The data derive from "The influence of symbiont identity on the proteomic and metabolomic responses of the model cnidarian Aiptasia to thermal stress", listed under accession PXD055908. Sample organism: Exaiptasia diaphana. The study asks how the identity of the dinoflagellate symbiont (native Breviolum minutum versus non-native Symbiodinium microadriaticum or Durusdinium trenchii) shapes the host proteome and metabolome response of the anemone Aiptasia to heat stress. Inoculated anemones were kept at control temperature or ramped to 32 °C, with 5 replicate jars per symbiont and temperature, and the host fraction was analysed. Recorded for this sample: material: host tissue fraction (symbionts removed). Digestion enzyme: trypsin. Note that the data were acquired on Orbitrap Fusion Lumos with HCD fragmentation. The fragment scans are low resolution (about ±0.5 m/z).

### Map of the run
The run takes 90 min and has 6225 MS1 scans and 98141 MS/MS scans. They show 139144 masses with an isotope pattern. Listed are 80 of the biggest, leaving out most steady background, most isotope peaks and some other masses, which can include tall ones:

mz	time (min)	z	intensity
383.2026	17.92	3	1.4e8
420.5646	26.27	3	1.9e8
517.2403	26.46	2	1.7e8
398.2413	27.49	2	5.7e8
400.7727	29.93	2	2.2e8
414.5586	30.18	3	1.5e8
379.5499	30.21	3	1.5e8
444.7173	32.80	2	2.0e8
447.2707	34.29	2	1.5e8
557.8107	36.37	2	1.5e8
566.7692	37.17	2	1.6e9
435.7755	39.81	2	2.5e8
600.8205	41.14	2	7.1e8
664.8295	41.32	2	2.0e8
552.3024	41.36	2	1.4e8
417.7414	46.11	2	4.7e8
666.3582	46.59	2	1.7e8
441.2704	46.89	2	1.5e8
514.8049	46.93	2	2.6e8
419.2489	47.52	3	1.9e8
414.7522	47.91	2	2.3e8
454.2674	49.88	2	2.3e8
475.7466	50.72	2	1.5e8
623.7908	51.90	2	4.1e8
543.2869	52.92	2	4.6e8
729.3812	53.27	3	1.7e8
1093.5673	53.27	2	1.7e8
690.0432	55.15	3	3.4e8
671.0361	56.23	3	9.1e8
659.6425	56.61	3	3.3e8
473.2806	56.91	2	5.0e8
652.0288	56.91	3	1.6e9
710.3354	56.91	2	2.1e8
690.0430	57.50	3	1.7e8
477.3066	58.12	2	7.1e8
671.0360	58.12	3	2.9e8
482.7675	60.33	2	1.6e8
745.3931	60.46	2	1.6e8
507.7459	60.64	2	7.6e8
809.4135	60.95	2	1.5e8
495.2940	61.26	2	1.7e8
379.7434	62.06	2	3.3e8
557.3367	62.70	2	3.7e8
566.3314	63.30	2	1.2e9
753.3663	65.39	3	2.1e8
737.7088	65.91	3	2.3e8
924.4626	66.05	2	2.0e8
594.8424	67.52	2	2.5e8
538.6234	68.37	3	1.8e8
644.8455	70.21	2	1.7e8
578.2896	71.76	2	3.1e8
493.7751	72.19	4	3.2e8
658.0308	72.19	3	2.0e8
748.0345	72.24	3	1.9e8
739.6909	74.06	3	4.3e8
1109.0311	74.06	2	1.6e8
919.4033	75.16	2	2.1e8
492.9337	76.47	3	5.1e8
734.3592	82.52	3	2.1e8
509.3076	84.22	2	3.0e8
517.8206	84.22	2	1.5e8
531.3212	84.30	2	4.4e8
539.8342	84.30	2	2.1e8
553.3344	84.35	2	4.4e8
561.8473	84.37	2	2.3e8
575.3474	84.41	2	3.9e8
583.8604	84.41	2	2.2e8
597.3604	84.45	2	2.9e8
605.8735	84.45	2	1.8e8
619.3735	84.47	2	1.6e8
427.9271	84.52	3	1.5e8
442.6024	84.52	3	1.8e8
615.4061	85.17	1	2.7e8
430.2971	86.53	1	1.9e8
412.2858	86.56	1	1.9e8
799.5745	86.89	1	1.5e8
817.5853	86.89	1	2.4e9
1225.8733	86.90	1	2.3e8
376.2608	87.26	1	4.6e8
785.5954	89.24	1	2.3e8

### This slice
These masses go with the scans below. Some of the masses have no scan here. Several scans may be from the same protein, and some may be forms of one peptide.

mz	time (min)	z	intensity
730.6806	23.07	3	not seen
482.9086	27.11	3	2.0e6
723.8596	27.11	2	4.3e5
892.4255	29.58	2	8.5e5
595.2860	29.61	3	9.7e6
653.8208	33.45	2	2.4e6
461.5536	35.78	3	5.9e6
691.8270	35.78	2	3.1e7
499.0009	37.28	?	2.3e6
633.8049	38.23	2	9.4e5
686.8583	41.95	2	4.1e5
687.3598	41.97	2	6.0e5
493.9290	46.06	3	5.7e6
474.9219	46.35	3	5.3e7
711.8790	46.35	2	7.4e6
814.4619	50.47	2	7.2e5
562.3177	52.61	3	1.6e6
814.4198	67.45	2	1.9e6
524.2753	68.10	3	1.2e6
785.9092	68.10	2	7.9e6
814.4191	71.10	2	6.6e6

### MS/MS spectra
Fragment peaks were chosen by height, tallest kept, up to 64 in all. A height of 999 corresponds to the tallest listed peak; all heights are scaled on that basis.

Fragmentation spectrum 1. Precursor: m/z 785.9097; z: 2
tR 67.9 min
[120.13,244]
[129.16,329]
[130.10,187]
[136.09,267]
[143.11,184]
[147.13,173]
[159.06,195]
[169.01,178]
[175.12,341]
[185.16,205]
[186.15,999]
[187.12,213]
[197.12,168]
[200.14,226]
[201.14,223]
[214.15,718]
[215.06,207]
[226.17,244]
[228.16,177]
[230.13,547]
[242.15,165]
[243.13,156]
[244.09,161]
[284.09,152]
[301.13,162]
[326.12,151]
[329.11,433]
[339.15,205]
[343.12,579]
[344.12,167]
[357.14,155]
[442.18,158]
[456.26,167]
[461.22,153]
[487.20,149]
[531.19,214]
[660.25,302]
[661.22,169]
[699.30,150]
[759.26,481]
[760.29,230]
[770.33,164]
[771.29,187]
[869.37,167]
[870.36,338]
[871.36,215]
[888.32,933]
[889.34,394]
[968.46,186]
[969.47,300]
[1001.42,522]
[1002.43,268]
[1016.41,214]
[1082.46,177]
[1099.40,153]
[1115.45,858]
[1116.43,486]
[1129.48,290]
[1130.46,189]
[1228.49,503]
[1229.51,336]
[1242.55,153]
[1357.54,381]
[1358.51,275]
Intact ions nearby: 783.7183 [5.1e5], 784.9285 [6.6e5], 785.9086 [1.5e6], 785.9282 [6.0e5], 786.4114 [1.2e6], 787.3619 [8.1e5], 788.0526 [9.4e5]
Annotated peaks:
175.12	y1+ +R
531.19	y4+ +NLE
660.25	y5+ +E
759.26	y6+ +V
888.32	y7+ +E
1001.42	y8+ +L
1115.45	y9+ +N
1228.49	y10+ +L
1357.54	y11+ +E
214.15	b2+ +NV
343.12	b3+ +E
456.26	b4+ +L
197.12	b2-NH3+
326.12	b3-NH3+
186.15	a2+
661.22	y5+ iso1
760.29	y6+ iso1
889.34	y7+ iso1
1002.43	y8+ iso1
1116.43	y9+ iso1
1229.51	y10+ iso1
1358.51	y11+ iso1
Leading candidate: NVELNLEVENLER - 0.99

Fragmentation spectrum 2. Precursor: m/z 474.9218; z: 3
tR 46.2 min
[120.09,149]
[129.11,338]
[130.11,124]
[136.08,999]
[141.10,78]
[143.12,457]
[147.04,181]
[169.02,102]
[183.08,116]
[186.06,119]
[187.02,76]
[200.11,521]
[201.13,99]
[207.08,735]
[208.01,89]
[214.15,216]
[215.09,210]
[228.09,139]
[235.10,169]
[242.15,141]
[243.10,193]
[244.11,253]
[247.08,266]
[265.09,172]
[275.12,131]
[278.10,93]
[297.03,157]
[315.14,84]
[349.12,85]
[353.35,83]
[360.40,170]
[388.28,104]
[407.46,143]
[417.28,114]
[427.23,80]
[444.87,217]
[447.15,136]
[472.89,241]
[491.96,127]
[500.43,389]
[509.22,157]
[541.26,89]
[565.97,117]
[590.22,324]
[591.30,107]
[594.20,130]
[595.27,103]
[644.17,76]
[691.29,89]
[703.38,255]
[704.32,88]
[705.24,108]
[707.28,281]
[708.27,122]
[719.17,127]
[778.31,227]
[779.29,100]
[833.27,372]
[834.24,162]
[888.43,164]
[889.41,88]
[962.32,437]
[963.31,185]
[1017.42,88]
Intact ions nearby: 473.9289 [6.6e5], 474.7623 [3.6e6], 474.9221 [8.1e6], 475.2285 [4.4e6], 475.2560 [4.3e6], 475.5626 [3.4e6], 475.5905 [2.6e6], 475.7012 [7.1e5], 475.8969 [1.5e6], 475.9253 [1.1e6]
Annotated peaks:
147.04	y1+ +K
275.12	y2+ +K
388.28	y3+ +L
590.22	y5+ +DS
703.38	y6+ +L
888.43	y8+ +GQ
444.87	y8++
833.27	b7+
417.28	b7++
129.11	y1-H2O+
500.43	y9-H2O++
265.09	a2+
509.22	y9++ or b9-H2O++
565.97	y10++ or b10-H2O++
1017.42	y9+ or b9-H2O+
136.08	imm Y
591.30	y5+ iso1
704.32	y6+ iso1
834.24	b7+ iso1
889.41	y8+ iso1
Leading candidate: EYIEGQLDSLKK - 0.98

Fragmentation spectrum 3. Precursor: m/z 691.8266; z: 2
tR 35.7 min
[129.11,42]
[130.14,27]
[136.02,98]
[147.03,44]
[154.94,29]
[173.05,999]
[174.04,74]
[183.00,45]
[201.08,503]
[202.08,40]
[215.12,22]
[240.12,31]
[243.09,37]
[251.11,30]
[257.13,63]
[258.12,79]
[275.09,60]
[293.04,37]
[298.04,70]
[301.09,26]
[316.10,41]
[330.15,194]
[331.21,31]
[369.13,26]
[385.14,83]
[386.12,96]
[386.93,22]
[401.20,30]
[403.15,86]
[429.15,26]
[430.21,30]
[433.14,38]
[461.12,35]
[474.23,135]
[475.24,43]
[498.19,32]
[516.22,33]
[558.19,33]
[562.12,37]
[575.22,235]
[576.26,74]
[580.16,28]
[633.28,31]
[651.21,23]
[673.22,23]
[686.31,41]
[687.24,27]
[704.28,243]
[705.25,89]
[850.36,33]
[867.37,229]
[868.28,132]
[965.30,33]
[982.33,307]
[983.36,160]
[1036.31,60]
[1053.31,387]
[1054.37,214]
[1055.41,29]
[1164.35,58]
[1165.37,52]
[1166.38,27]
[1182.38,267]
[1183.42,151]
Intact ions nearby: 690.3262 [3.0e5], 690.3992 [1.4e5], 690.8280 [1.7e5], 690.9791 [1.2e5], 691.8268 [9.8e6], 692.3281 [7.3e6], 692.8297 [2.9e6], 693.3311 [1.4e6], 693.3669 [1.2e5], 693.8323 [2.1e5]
Annotated peaks:
147.03	y1+ +K
275.09	y2+ +Q
403.15	y3+ +Q
474.23	y4+ +A
575.22	y5+ +T
704.28	y6+ +E
867.37	y7+ +Y
982.33	y8+ +D
1053.31	y9+ +A
1182.38	y10+ +E
201.08	b2+ +SL
330.15	b3+ +E
401.20	b4+ +A
516.22	b5+ +D
129.11	y1-H2O+
257.13	y2-H2O+
258.12	y2-NH3+
385.14	y3-H2O+
386.12	y3-NH3+
558.19	y5-NH3+
686.31	y6-H2O+
850.36	y7-NH3+
965.30	y8-NH3+
1036.31	y9-NH3+
1164.35	y10-H2O+
183.00	b2-H2O+
498.19	b5-H2O+
173.05	a2+
651.21	a6+
136.02	imm Y
386.93	y3-NH3+ iso1
475.24	y4+ iso1
576.26	y5+ iso1
705.25	y6+ iso1
868.28	y7+ iso1
983.36	y8+ iso1
1054.37	y9+ iso1
1183.42	y10+ iso1
Leading candidate: SLEADYETAQQK - 0.99

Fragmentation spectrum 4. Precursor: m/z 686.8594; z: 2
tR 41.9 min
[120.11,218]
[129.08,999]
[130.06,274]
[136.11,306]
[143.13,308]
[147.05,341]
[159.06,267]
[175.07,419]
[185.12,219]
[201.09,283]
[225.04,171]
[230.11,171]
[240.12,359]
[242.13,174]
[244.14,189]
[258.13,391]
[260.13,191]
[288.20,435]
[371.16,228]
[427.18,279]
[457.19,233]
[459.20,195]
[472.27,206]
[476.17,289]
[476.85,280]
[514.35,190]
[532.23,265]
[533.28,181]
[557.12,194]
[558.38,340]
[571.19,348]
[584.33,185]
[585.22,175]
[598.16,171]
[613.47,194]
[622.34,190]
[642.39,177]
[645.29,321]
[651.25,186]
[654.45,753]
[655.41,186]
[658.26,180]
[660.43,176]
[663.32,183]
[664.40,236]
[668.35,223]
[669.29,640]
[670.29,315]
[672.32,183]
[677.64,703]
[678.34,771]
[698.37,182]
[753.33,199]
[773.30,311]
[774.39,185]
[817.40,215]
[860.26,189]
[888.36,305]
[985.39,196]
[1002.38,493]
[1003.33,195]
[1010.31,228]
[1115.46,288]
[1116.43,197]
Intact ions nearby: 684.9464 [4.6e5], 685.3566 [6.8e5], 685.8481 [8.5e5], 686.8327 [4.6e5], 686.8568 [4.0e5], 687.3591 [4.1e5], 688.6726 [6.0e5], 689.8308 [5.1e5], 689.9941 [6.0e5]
Annotated peaks:
175.07	y1+ +R
288.20	y2+ +L
532.23	y4+ +DE
645.29	y5+ +I
773.30	y6+ +K
888.36	y7+ +D
1002.38	y8+ +N
1115.46	y9+ +L
558.38	y9++
622.34	y10++ +Q
258.13	b2+ +EQ
371.16	b3+ +L
985.39	y8-NH3+
240.12	b2-H2O+
230.11	a2+
457.19	a4+
677.64	precursor-H2O++
774.39	y6+ iso1
1003.33	y8+ iso1
1116.43	y9+ iso1
Leading candidate: EQLNDKIDELR - 0.99

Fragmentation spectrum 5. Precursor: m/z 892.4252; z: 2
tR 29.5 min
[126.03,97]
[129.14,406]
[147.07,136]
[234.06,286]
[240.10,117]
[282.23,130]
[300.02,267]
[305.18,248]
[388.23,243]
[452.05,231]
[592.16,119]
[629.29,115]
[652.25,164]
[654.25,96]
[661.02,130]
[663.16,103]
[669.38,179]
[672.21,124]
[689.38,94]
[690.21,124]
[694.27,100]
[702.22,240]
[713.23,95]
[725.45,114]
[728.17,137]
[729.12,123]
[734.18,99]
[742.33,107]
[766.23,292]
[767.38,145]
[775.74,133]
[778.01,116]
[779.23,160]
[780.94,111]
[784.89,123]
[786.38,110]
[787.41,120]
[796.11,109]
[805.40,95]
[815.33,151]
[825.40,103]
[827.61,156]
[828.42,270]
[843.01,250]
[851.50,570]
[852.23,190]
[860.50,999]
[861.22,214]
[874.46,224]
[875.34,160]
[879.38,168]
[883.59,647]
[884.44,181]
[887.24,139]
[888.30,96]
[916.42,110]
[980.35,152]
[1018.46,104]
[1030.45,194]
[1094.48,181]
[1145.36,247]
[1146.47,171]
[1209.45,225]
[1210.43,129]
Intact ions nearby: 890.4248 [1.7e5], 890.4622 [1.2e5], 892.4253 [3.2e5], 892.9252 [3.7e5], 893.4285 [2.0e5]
Annotated peaks:
147.07	y1+ +K
234.06	y2+ +S
305.18	y3+ +A
452.05	y4+ +M[Oxidation]
652.25	y6+ +SL
766.23	y7+ +N
879.38	y8+ +I
980.35	y9+ +T
1094.48	y10+ +N
1209.45	y11+ +D
669.38	y12++ +K
690.21	b6+
1018.46	b9+ +NTI
129.14	y1-H2O+
300.02	b3-H2O+
672.21	b6-H2O+
887.24	b8-H2O+
883.59	precursor-H2O++
767.38	y7+ iso1
1210.43	y11+ iso1
Leading candidate: ESTEKDNTINSLM[Oxidation]ASK - 0.99

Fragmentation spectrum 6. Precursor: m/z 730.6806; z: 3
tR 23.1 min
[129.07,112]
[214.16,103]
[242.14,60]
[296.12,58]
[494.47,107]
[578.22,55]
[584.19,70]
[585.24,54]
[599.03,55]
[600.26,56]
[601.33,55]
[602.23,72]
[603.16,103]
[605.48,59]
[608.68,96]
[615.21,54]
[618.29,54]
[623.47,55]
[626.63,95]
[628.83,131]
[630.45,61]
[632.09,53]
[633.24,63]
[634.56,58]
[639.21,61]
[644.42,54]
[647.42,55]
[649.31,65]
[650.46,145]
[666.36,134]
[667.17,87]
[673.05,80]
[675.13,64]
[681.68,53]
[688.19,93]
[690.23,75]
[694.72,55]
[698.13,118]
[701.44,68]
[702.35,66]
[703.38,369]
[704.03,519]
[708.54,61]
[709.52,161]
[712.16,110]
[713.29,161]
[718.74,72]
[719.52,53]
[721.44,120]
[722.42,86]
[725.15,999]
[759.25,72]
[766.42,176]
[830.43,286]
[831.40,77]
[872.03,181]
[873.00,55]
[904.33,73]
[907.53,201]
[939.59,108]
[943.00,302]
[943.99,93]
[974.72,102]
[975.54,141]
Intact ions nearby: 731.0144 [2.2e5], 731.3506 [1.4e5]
Annotated peaks:
494.47	y8++
608.68	y10++ +ND
766.42	y12++ +E[Carbamidomethyl]E
830.43	y13++ +K
603.16	y14+++ +M[Oxidation]
939.59	y15++ +A
626.63	y15+++
688.19	y17+++ +LA
242.14	b2+ +QL
602.23	b10++
296.12	b3-NH3+
214.16	a2+
650.46	b11-H2O++ or y16+++
Leading candidate: QLAAM[Oxidation]KE[Carbamidomethyl]ENDNLREDNAR - 0.35; else QLAAM[Oxidation]KEE[Carbamidomethyl]NDNLREDNAR - 0.25; else QLAAM[Oxidation]KEEND[Carbamidomethyl]NLREDNAR - 0.05

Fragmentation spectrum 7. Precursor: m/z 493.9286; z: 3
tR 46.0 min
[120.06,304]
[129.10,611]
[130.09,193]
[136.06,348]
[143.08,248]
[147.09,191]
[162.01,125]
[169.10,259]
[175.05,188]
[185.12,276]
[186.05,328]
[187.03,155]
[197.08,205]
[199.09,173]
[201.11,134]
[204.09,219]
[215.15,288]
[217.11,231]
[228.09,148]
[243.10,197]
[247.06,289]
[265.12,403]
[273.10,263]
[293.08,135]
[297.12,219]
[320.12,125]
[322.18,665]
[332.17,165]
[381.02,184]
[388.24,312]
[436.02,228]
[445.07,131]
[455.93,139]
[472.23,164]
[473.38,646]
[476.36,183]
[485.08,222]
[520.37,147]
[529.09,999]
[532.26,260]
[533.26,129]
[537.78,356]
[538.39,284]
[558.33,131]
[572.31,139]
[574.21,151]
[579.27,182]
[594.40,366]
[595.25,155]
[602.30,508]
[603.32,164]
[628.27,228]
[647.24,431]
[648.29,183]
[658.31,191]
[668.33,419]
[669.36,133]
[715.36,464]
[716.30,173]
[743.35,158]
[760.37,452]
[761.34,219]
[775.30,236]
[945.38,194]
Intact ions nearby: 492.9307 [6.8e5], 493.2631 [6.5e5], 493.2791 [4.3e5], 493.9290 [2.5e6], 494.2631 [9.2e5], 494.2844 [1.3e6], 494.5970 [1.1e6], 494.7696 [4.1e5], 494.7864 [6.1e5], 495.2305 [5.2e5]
Relative to scan 2, the neutral mass is about 57.02 Da heavier. Recurring here: that scan's y1+. Shifted by that mass, divided by the ion's charge: scan 2's y2+ to 332.17, y5+ to 647.24, y6+ to 760.37, y8+ to 945.38, y8++ to 473.38.
Annotated peaks:
147.09	y1+ +K
332.17	y2+ +K[Carbamidomethyl]
532.26	y4+ +SL
647.24	y5+ +D
760.37	y6+ +L
381.02	y6++
945.38	y8+ +GQ
473.38	y8++
537.78	y9++ +E
594.40	y10++ +I
293.08	b2+ +EY
129.10	y1-H2O+
574.21	b5-H2O+
265.12	a2+
136.06	imm Y
648.29	y5+ iso1
761.34	y6+ iso1
Leading candidate: EYIEGQLDSLK[Carbamidomethyl]K - 0.50; else EYIEGQLDSLKK[Carbamidomethyl] - 0.20

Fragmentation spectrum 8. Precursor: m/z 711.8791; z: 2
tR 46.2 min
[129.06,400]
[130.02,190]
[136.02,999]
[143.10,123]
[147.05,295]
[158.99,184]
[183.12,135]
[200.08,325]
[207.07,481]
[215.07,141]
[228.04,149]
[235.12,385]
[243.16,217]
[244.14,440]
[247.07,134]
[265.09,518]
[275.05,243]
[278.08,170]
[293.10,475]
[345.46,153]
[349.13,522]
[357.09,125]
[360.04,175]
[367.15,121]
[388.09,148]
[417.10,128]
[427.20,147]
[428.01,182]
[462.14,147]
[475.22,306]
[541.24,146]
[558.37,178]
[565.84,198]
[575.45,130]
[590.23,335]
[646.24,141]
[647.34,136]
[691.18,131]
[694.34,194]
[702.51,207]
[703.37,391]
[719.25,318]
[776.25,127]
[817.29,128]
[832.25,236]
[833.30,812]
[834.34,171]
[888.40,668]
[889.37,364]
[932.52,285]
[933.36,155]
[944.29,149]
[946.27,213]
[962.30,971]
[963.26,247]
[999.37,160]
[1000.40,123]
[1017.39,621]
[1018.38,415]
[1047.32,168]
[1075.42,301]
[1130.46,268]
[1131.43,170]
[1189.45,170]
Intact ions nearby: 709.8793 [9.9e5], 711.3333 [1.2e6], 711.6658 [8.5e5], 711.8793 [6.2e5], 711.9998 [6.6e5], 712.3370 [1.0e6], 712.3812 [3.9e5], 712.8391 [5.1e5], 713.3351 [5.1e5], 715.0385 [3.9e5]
Same neutral mass as scan 2, in a different charge state and at about the same time. Shared peaks include scan 2's b7+, y1+, y5+, y6+ and y8+.
Annotated peaks:
147.05	y1+ +K
475.22	y4+ +SLK
590.23	y5+ +D
703.37	y6+ +L
888.40	y8+ +GQ
1017.39	y9+ +E
565.84	y10++ +I
293.10	b2+ +EY
833.30	b7+
129.06	y1-H2O+
388.09	b3-H2O+
265.09	a2+
275.05	b2-H2O+ or y2+
1130.46	y10+ or b10-H2O+
136.02	imm Y
834.34	b7+ iso1
889.37	y8+ iso1
1018.38	y9+ iso1
Leading candidate: EYIEGQLDSLKK - 0.99

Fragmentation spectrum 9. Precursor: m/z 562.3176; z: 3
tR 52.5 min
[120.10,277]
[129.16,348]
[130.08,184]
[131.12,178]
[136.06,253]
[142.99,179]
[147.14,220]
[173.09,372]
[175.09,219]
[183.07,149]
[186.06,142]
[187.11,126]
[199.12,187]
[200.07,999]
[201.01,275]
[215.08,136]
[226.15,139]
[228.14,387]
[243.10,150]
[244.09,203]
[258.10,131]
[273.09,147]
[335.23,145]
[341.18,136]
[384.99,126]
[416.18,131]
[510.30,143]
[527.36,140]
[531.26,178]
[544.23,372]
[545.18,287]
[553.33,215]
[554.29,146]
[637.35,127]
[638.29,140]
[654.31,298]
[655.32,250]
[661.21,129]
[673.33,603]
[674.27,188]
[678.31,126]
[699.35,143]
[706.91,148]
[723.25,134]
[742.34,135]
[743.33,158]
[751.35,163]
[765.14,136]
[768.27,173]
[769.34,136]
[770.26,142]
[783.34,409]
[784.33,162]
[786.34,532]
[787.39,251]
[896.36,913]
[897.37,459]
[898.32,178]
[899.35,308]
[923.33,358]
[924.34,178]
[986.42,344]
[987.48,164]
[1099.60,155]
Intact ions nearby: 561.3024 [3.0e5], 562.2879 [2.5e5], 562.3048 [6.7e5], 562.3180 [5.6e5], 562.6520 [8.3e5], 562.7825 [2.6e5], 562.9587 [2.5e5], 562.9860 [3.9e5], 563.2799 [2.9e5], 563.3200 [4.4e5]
Annotated peaks:
175.09	y1+ +R
416.18	y3+ +QI
544.23	y4+ +Q
673.33	y5+ +E
986.42	y8+ +SIL
1099.60	y9+ +I
706.91	y12++ +ANK
273.09	b2+ +[Carbamidomethyl]-TN
699.35	b6+ or b12++
768.27	y6-H2O+ or b7-H2O+
786.34	y6+ or b7+
899.35	y7+ or b8+
674.27	y5+ iso1
987.48	y8+ iso1
Leading candidate: [Carbamidomethyl]-TNANKISILEQQIR - 0.70

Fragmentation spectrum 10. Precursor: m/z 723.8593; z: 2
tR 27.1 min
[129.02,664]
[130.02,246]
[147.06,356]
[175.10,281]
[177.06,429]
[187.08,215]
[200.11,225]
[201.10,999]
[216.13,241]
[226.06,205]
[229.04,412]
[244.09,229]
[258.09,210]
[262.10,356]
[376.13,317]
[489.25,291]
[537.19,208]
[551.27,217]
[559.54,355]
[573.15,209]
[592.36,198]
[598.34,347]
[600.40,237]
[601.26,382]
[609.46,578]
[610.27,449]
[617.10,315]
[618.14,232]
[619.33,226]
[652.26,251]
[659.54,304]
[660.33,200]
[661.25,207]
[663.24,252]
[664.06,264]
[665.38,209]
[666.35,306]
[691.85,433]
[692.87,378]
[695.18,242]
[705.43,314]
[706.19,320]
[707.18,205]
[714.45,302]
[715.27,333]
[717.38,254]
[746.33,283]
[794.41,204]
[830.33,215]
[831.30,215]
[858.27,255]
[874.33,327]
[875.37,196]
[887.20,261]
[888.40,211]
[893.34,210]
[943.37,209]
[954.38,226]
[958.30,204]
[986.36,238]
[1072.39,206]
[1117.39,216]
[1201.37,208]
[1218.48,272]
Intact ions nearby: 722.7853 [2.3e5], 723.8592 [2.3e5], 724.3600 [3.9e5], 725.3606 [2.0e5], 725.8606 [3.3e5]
Annotated peaks:
147.06	y1+ +K
262.10	y2+ +D
376.13	y3+ +N
489.25	y4+ +L
617.10	y5+ +Q
746.33	y6+ +E
874.33	y7+ +K
1117.39	y9+ +NE
559.54	y9++
1218.48	y10+ +T
666.35	y11++ +I
229.04	b2+ +DI
573.15	b5+ +TNE
830.33	b7+ +KE
958.30	b8+ +Q
129.02	y1-H2O+
244.09	y2-H2O+
201.10	a2+
715.27	precursor-H2O++
875.37	y7+ iso1
Leading candidate: DITNEKEQLNDK - 0.99

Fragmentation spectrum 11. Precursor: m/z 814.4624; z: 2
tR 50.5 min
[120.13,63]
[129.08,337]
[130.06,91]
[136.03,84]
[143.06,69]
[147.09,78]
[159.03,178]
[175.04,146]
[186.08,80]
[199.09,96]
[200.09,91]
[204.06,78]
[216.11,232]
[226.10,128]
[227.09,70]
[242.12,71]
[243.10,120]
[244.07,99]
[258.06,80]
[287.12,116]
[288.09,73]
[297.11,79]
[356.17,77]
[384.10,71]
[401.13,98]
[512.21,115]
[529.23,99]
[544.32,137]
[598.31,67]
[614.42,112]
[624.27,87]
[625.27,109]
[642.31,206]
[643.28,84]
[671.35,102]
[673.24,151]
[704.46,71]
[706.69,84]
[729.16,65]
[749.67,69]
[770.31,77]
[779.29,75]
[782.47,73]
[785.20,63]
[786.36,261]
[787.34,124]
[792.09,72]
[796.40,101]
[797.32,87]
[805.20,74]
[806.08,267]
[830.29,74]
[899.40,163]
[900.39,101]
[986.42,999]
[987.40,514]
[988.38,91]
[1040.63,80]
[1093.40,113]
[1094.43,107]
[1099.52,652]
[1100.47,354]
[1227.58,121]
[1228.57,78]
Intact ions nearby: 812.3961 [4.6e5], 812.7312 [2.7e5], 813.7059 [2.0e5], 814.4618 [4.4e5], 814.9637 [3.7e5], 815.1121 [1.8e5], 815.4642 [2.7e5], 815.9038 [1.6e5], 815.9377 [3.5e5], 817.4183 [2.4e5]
Annotated peaks:
175.04	y1+ +R
544.32	y4+ +QQI
673.24	y5+ +E
786.36	y6+ +L
899.40	y7+ +I
986.42	y8+ +S
1099.52	y9+ +I
1227.58	y10+ +K
671.35	y11++ +N
216.11	b2+ +TN
287.12	b3+ +A
401.13	b4+ +N
529.23	b5+ +K
642.31	b6+ +I
729.16	b7+ +S
199.09	b2-NH3+
384.10	b4-NH3+
512.21	b5-NH3+
624.27	b6-H2O+
625.27	b6-NH3+
614.42	y10++ or a6+
643.28	b6+ iso1
787.34	y6+ iso1
900.39	y7+ iso1
987.40	y8+ iso1
1100.47	y9+ iso1
1228.57	y10+ iso1
Leading candidate: TNANKISILEQQIR - 0.99

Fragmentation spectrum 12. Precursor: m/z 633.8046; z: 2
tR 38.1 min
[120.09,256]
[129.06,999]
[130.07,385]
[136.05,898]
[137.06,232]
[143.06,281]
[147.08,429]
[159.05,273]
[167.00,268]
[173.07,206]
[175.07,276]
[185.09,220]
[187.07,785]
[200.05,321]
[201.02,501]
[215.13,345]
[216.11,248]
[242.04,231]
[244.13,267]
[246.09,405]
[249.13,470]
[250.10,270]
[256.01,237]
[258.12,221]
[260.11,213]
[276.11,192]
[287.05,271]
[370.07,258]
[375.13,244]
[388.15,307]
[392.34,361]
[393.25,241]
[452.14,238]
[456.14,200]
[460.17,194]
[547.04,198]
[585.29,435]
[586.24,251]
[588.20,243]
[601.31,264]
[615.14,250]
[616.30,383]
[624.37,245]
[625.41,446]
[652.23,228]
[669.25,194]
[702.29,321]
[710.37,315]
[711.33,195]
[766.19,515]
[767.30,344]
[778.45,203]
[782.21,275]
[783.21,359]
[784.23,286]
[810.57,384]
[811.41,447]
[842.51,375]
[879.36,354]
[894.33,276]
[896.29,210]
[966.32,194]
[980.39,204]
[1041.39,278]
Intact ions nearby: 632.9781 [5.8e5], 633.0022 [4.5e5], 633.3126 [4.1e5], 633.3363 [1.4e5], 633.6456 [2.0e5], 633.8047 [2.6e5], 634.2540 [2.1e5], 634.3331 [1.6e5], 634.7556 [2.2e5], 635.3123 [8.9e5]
Compared with scan 5, this peptide measures about 517.24 Da lighter. The peaks in common include scan 5's y1+, y4+, y6+, y7+, y8+ and y9+. Shifted by that mass: scan 5's b6+ to 173.07 (b1+ here).
Annotated peaks:
147.08	y1+ +K
452.14	y4+ +M[Oxidation]AS
652.23	y6+ +SL
766.19	y7+ +N
879.36	y8+ +I
980.39	y9+ +T
173.07	b1+ +[Carbamidomethyl]-D
287.05	b2+ +N
388.15	b3+ +T
615.14	b5+ +IN
702.29	b6+ +S
129.06	y1-H2O+
370.07	b3-H2O+
Leading candidate: [Carbamidomethyl]-DNTINSLM[Oxidation]ASK - 0.80; else D[Carbamidomethyl]NTINSLM[Oxidation]ASK - 0.10

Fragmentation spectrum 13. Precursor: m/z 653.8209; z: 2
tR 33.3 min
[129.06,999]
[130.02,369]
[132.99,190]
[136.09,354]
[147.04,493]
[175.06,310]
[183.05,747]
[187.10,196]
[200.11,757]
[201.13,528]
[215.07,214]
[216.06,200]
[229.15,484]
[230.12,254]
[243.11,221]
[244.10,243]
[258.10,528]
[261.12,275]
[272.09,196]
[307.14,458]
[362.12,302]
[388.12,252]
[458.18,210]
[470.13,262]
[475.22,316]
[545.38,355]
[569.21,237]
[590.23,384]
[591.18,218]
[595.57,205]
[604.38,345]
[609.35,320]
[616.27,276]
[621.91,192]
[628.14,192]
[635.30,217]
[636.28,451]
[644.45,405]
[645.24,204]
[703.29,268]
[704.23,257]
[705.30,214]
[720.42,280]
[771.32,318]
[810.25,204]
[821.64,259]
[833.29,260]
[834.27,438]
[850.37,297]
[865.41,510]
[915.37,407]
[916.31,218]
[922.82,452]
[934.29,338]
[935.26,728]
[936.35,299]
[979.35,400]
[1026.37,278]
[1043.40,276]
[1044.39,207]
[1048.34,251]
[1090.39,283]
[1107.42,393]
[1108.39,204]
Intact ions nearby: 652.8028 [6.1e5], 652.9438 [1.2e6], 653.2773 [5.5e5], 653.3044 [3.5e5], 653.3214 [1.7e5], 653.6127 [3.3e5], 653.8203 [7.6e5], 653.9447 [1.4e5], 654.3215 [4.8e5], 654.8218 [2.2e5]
Annotated peaks:
147.04	y1+ +K
261.12	y2+ +N
362.12	y3+ +T
475.22	y4+ +L
590.23	y5+ +D
703.29	y6+ +L
850.37	y7+ +M[Oxidation]
979.35	y8+ +E
1107.42	y9+ +Q
200.11	b2+ +AQ
129.06	y1-H2O+
243.11	y2-H2O+
244.10	y2-NH3+
458.18	y4-NH3+
833.29	y7-NH3+
1090.39	y9-NH3+
183.05	b2-NH3+
644.45	precursor-H2O++
1108.39	y9+ iso1
Leading candidate: AQQEM[Oxidation]LDLTNK - 0.99

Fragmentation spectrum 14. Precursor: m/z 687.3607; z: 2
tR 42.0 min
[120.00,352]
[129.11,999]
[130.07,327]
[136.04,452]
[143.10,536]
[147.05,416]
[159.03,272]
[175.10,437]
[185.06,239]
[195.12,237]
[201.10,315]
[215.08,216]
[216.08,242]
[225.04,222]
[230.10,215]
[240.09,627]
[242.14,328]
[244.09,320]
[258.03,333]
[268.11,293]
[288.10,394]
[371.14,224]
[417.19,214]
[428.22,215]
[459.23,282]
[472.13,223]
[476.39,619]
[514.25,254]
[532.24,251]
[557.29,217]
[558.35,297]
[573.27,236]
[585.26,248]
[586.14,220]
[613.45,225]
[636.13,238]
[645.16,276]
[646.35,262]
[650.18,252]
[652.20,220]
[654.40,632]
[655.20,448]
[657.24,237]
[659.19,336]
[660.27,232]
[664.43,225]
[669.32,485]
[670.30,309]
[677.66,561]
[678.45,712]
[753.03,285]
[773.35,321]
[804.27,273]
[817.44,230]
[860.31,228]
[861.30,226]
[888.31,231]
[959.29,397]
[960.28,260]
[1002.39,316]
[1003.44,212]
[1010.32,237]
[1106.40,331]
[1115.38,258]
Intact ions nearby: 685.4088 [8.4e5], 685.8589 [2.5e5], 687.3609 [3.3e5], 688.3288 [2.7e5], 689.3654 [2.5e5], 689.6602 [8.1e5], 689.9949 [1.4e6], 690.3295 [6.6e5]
Annotated peaks:
175.10	y1+ +R
288.10	y2+ +L
417.19	y3+ +E
532.24	y4+ +D
645.16	y5+ +I
773.35	y6+ +K
888.31	y7+ +D
1002.39	y8+ +N
1115.38	y9+ +L
558.35	y9++
258.03	b2+ +EQ
371.14	b3+ +L
514.25	y4-H2O+
240.09	b2-H2O+
230.10	a2+
677.66	precursor-H2O++
1003.44	y8+ iso1
Leading candidate: EQLNDKIDELR at M+1 - 0.99

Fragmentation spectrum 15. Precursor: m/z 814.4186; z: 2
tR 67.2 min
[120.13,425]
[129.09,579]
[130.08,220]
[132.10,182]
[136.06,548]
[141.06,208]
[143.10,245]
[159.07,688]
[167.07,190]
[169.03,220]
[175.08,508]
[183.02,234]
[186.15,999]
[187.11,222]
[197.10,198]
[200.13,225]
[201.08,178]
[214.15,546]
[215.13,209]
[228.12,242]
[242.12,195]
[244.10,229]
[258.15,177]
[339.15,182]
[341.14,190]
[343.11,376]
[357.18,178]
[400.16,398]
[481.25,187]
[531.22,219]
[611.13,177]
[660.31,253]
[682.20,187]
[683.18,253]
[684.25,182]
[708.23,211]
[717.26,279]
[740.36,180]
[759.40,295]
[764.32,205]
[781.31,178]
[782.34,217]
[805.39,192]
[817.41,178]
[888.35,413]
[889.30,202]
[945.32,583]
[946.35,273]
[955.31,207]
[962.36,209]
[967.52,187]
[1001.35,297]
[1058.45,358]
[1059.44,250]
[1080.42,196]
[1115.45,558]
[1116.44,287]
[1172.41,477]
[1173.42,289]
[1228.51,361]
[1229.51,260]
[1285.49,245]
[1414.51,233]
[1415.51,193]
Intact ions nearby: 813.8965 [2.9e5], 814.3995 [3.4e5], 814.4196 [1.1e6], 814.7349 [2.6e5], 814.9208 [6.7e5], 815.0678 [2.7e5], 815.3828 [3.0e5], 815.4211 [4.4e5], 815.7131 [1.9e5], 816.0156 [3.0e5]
Annotated peaks:
175.08	y1+ +R
531.22	y4+ +NLE
660.31	y5+ +E
759.40	y6+ +V
888.35	y7+ +E
1001.35	y8+ +L
1115.45	y9+ +N
1228.51	y10+ +L
1414.51	y11+ +E[Carbamidomethyl]
214.15	b2+ +NV
400.16	b3+ +E[Carbamidomethyl]
740.36	b6+ +LNL
197.10	b2-NH3+
1080.42	b9-NH3+
186.15	a2+
805.39	precursor-H2O++
889.30	y7+ iso1
1116.44	y9+ iso1
1229.51	y10+ iso1
1415.51	y11+ iso1
Leading candidate: NVE[Carbamidomethyl]LNLEVENLER - 0.45; else NVELNLE[Carbamidomethyl]VENLER - 0.25

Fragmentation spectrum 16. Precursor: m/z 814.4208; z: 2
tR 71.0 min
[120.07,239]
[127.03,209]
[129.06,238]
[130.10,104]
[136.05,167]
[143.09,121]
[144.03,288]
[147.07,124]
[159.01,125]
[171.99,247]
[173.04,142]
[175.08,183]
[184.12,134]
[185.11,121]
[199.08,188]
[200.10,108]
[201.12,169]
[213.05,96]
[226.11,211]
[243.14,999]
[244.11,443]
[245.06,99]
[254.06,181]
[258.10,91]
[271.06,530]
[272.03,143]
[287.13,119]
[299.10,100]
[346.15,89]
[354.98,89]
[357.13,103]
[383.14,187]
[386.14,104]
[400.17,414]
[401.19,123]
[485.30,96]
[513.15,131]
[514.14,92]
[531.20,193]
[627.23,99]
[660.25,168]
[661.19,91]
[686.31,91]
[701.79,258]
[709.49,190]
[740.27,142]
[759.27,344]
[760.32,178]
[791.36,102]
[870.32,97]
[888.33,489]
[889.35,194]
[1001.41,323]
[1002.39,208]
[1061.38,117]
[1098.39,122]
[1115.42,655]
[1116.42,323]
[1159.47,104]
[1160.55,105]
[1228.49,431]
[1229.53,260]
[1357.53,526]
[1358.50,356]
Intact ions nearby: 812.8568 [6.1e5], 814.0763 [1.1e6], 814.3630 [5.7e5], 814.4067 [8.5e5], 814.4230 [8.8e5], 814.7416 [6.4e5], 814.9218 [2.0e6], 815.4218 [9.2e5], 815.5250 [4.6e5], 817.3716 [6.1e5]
Relative to scan 1, this peptide measures about 57.02 Da heavier. The peaks in common include that scan's y4+, y5+, y6+, y7+, y8+, y9+, y10+ and y11+. Shifted by that mass: scan 1's b2+ to 271.06, b3+ to 400.17, b4+ to 513.15.
Annotated peaks:
175.08	y1+ +R
531.20	y4+ +NLE
660.25	y5+ +E
759.27	y6+ +V
888.33	y7+ +E
1001.41	y8+ +L
1115.42	y9+ +N
1228.49	y10+ +L
1357.53	y11+ +E
171.99	b1+ +[Carbamidomethyl]-N
271.06	b2+ +V
400.17	b3+ +E
513.15	b4+ +L
627.23	b5+ +N
740.27	b6+ +L
287.13	y2-NH3+
870.32	y7-H2O+
1098.39	y9-NH3+
254.06	b2-NH3+
383.14	b3-NH3+
144.03	a1+
243.14	a2+
401.19	b3+ iso1
661.19	y5+ iso1
760.32	y6+ iso1
889.35	y7+ iso1
1002.39	y8+ iso1
1116.42	y9+ iso1
1229.53	y10+ iso1
1358.50	y11+ iso1
Leading candidate: [Carbamidomethyl]-NVELNLEVENLER - 0.85

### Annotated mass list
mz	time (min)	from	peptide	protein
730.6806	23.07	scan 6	QLAAM[Oxidation]KE[Carbamidomethyl]ENDNLREDNAR (only a guess)	Uncharacterized protein (A0A913WWE5), if the peptide is right
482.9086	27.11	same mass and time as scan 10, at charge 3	DITNEKEQLNDK	Uncharacterized protein (A0A913WWE5)
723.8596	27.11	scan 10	DITNEKEQLNDK	Uncharacterized protein (A0A913WWE5)
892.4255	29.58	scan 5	ESTEKDNTINSLM[Oxidation]ASK	Uncharacterized protein (A0A913WWE5)
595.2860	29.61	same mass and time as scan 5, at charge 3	ESTEKDNTINSLM[Oxidation]ASK	Uncharacterized protein (A0A913WWE5)
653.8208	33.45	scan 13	AQQEM[Oxidation]LDLTNK	Uncharacterized protein (A0A913WWE5)
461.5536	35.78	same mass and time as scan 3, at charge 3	SLEADYETAQQK	Uncharacterized protein (A0A913WWE5)
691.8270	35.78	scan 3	SLEADYETAQQK	Uncharacterized protein (A0A913WWE5)
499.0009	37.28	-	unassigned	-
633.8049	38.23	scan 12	[Carbamidomethyl]-DNTINSLM[Oxidation]ASK (site uncertain)	Uncharacterized protein (A0A913WWE5)
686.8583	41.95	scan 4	EQLNDKIDELR	Uncharacterized protein (A0A913WWE5)
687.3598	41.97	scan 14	EQLNDKIDELR at M+1	Uncharacterized protein (A0A913WWE5)
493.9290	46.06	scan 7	EYIEGQLDSLK[Carbamidomethyl]K (uncertain)	Uncharacterized protein (A0A913WWE5), if the peptide is right
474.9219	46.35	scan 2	EYIEGQLDSLKK	Uncharacterized protein (A0A913WWE5)
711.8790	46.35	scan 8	EYIEGQLDSLKK	Uncharacterized protein (A0A913WWE5)
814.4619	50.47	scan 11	TNANKISILEQQIR	Uncharacterized protein (A0A913WWE5)
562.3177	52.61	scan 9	[Carbamidomethyl]-TNANKISILEQQIR (uncertain)	Uncharacterized protein (A0A913WWE5), if the peptide is right
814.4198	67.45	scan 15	NVE[Carbamidomethyl]LNLEVENLER (only a guess)	Uncharacterized protein (A0A913WWE5), if the peptide is right
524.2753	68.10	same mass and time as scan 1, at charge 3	NVELNLEVENLER	Uncharacterized protein (A0A913WWE5)
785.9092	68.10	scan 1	NVELNLEVENLER	Uncharacterized protein (A0A913WWE5)
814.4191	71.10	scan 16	[Carbamidomethyl]-NVELNLEVENLER	Uncharacterized protein (A0A913WWE5)

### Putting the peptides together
- Scans 1, 2, 3, 4, 5, 8, 10, 11, 12, 13, 14 and 16: 9 peptides of Uncharacterized protein (A0A913WWE5). These scans cover residues 1353-1393, 1412-1422, 1446-1476 and 1537-1548 of its 2825 residues. Scans 6, 7, 9 and 15 may belong here too.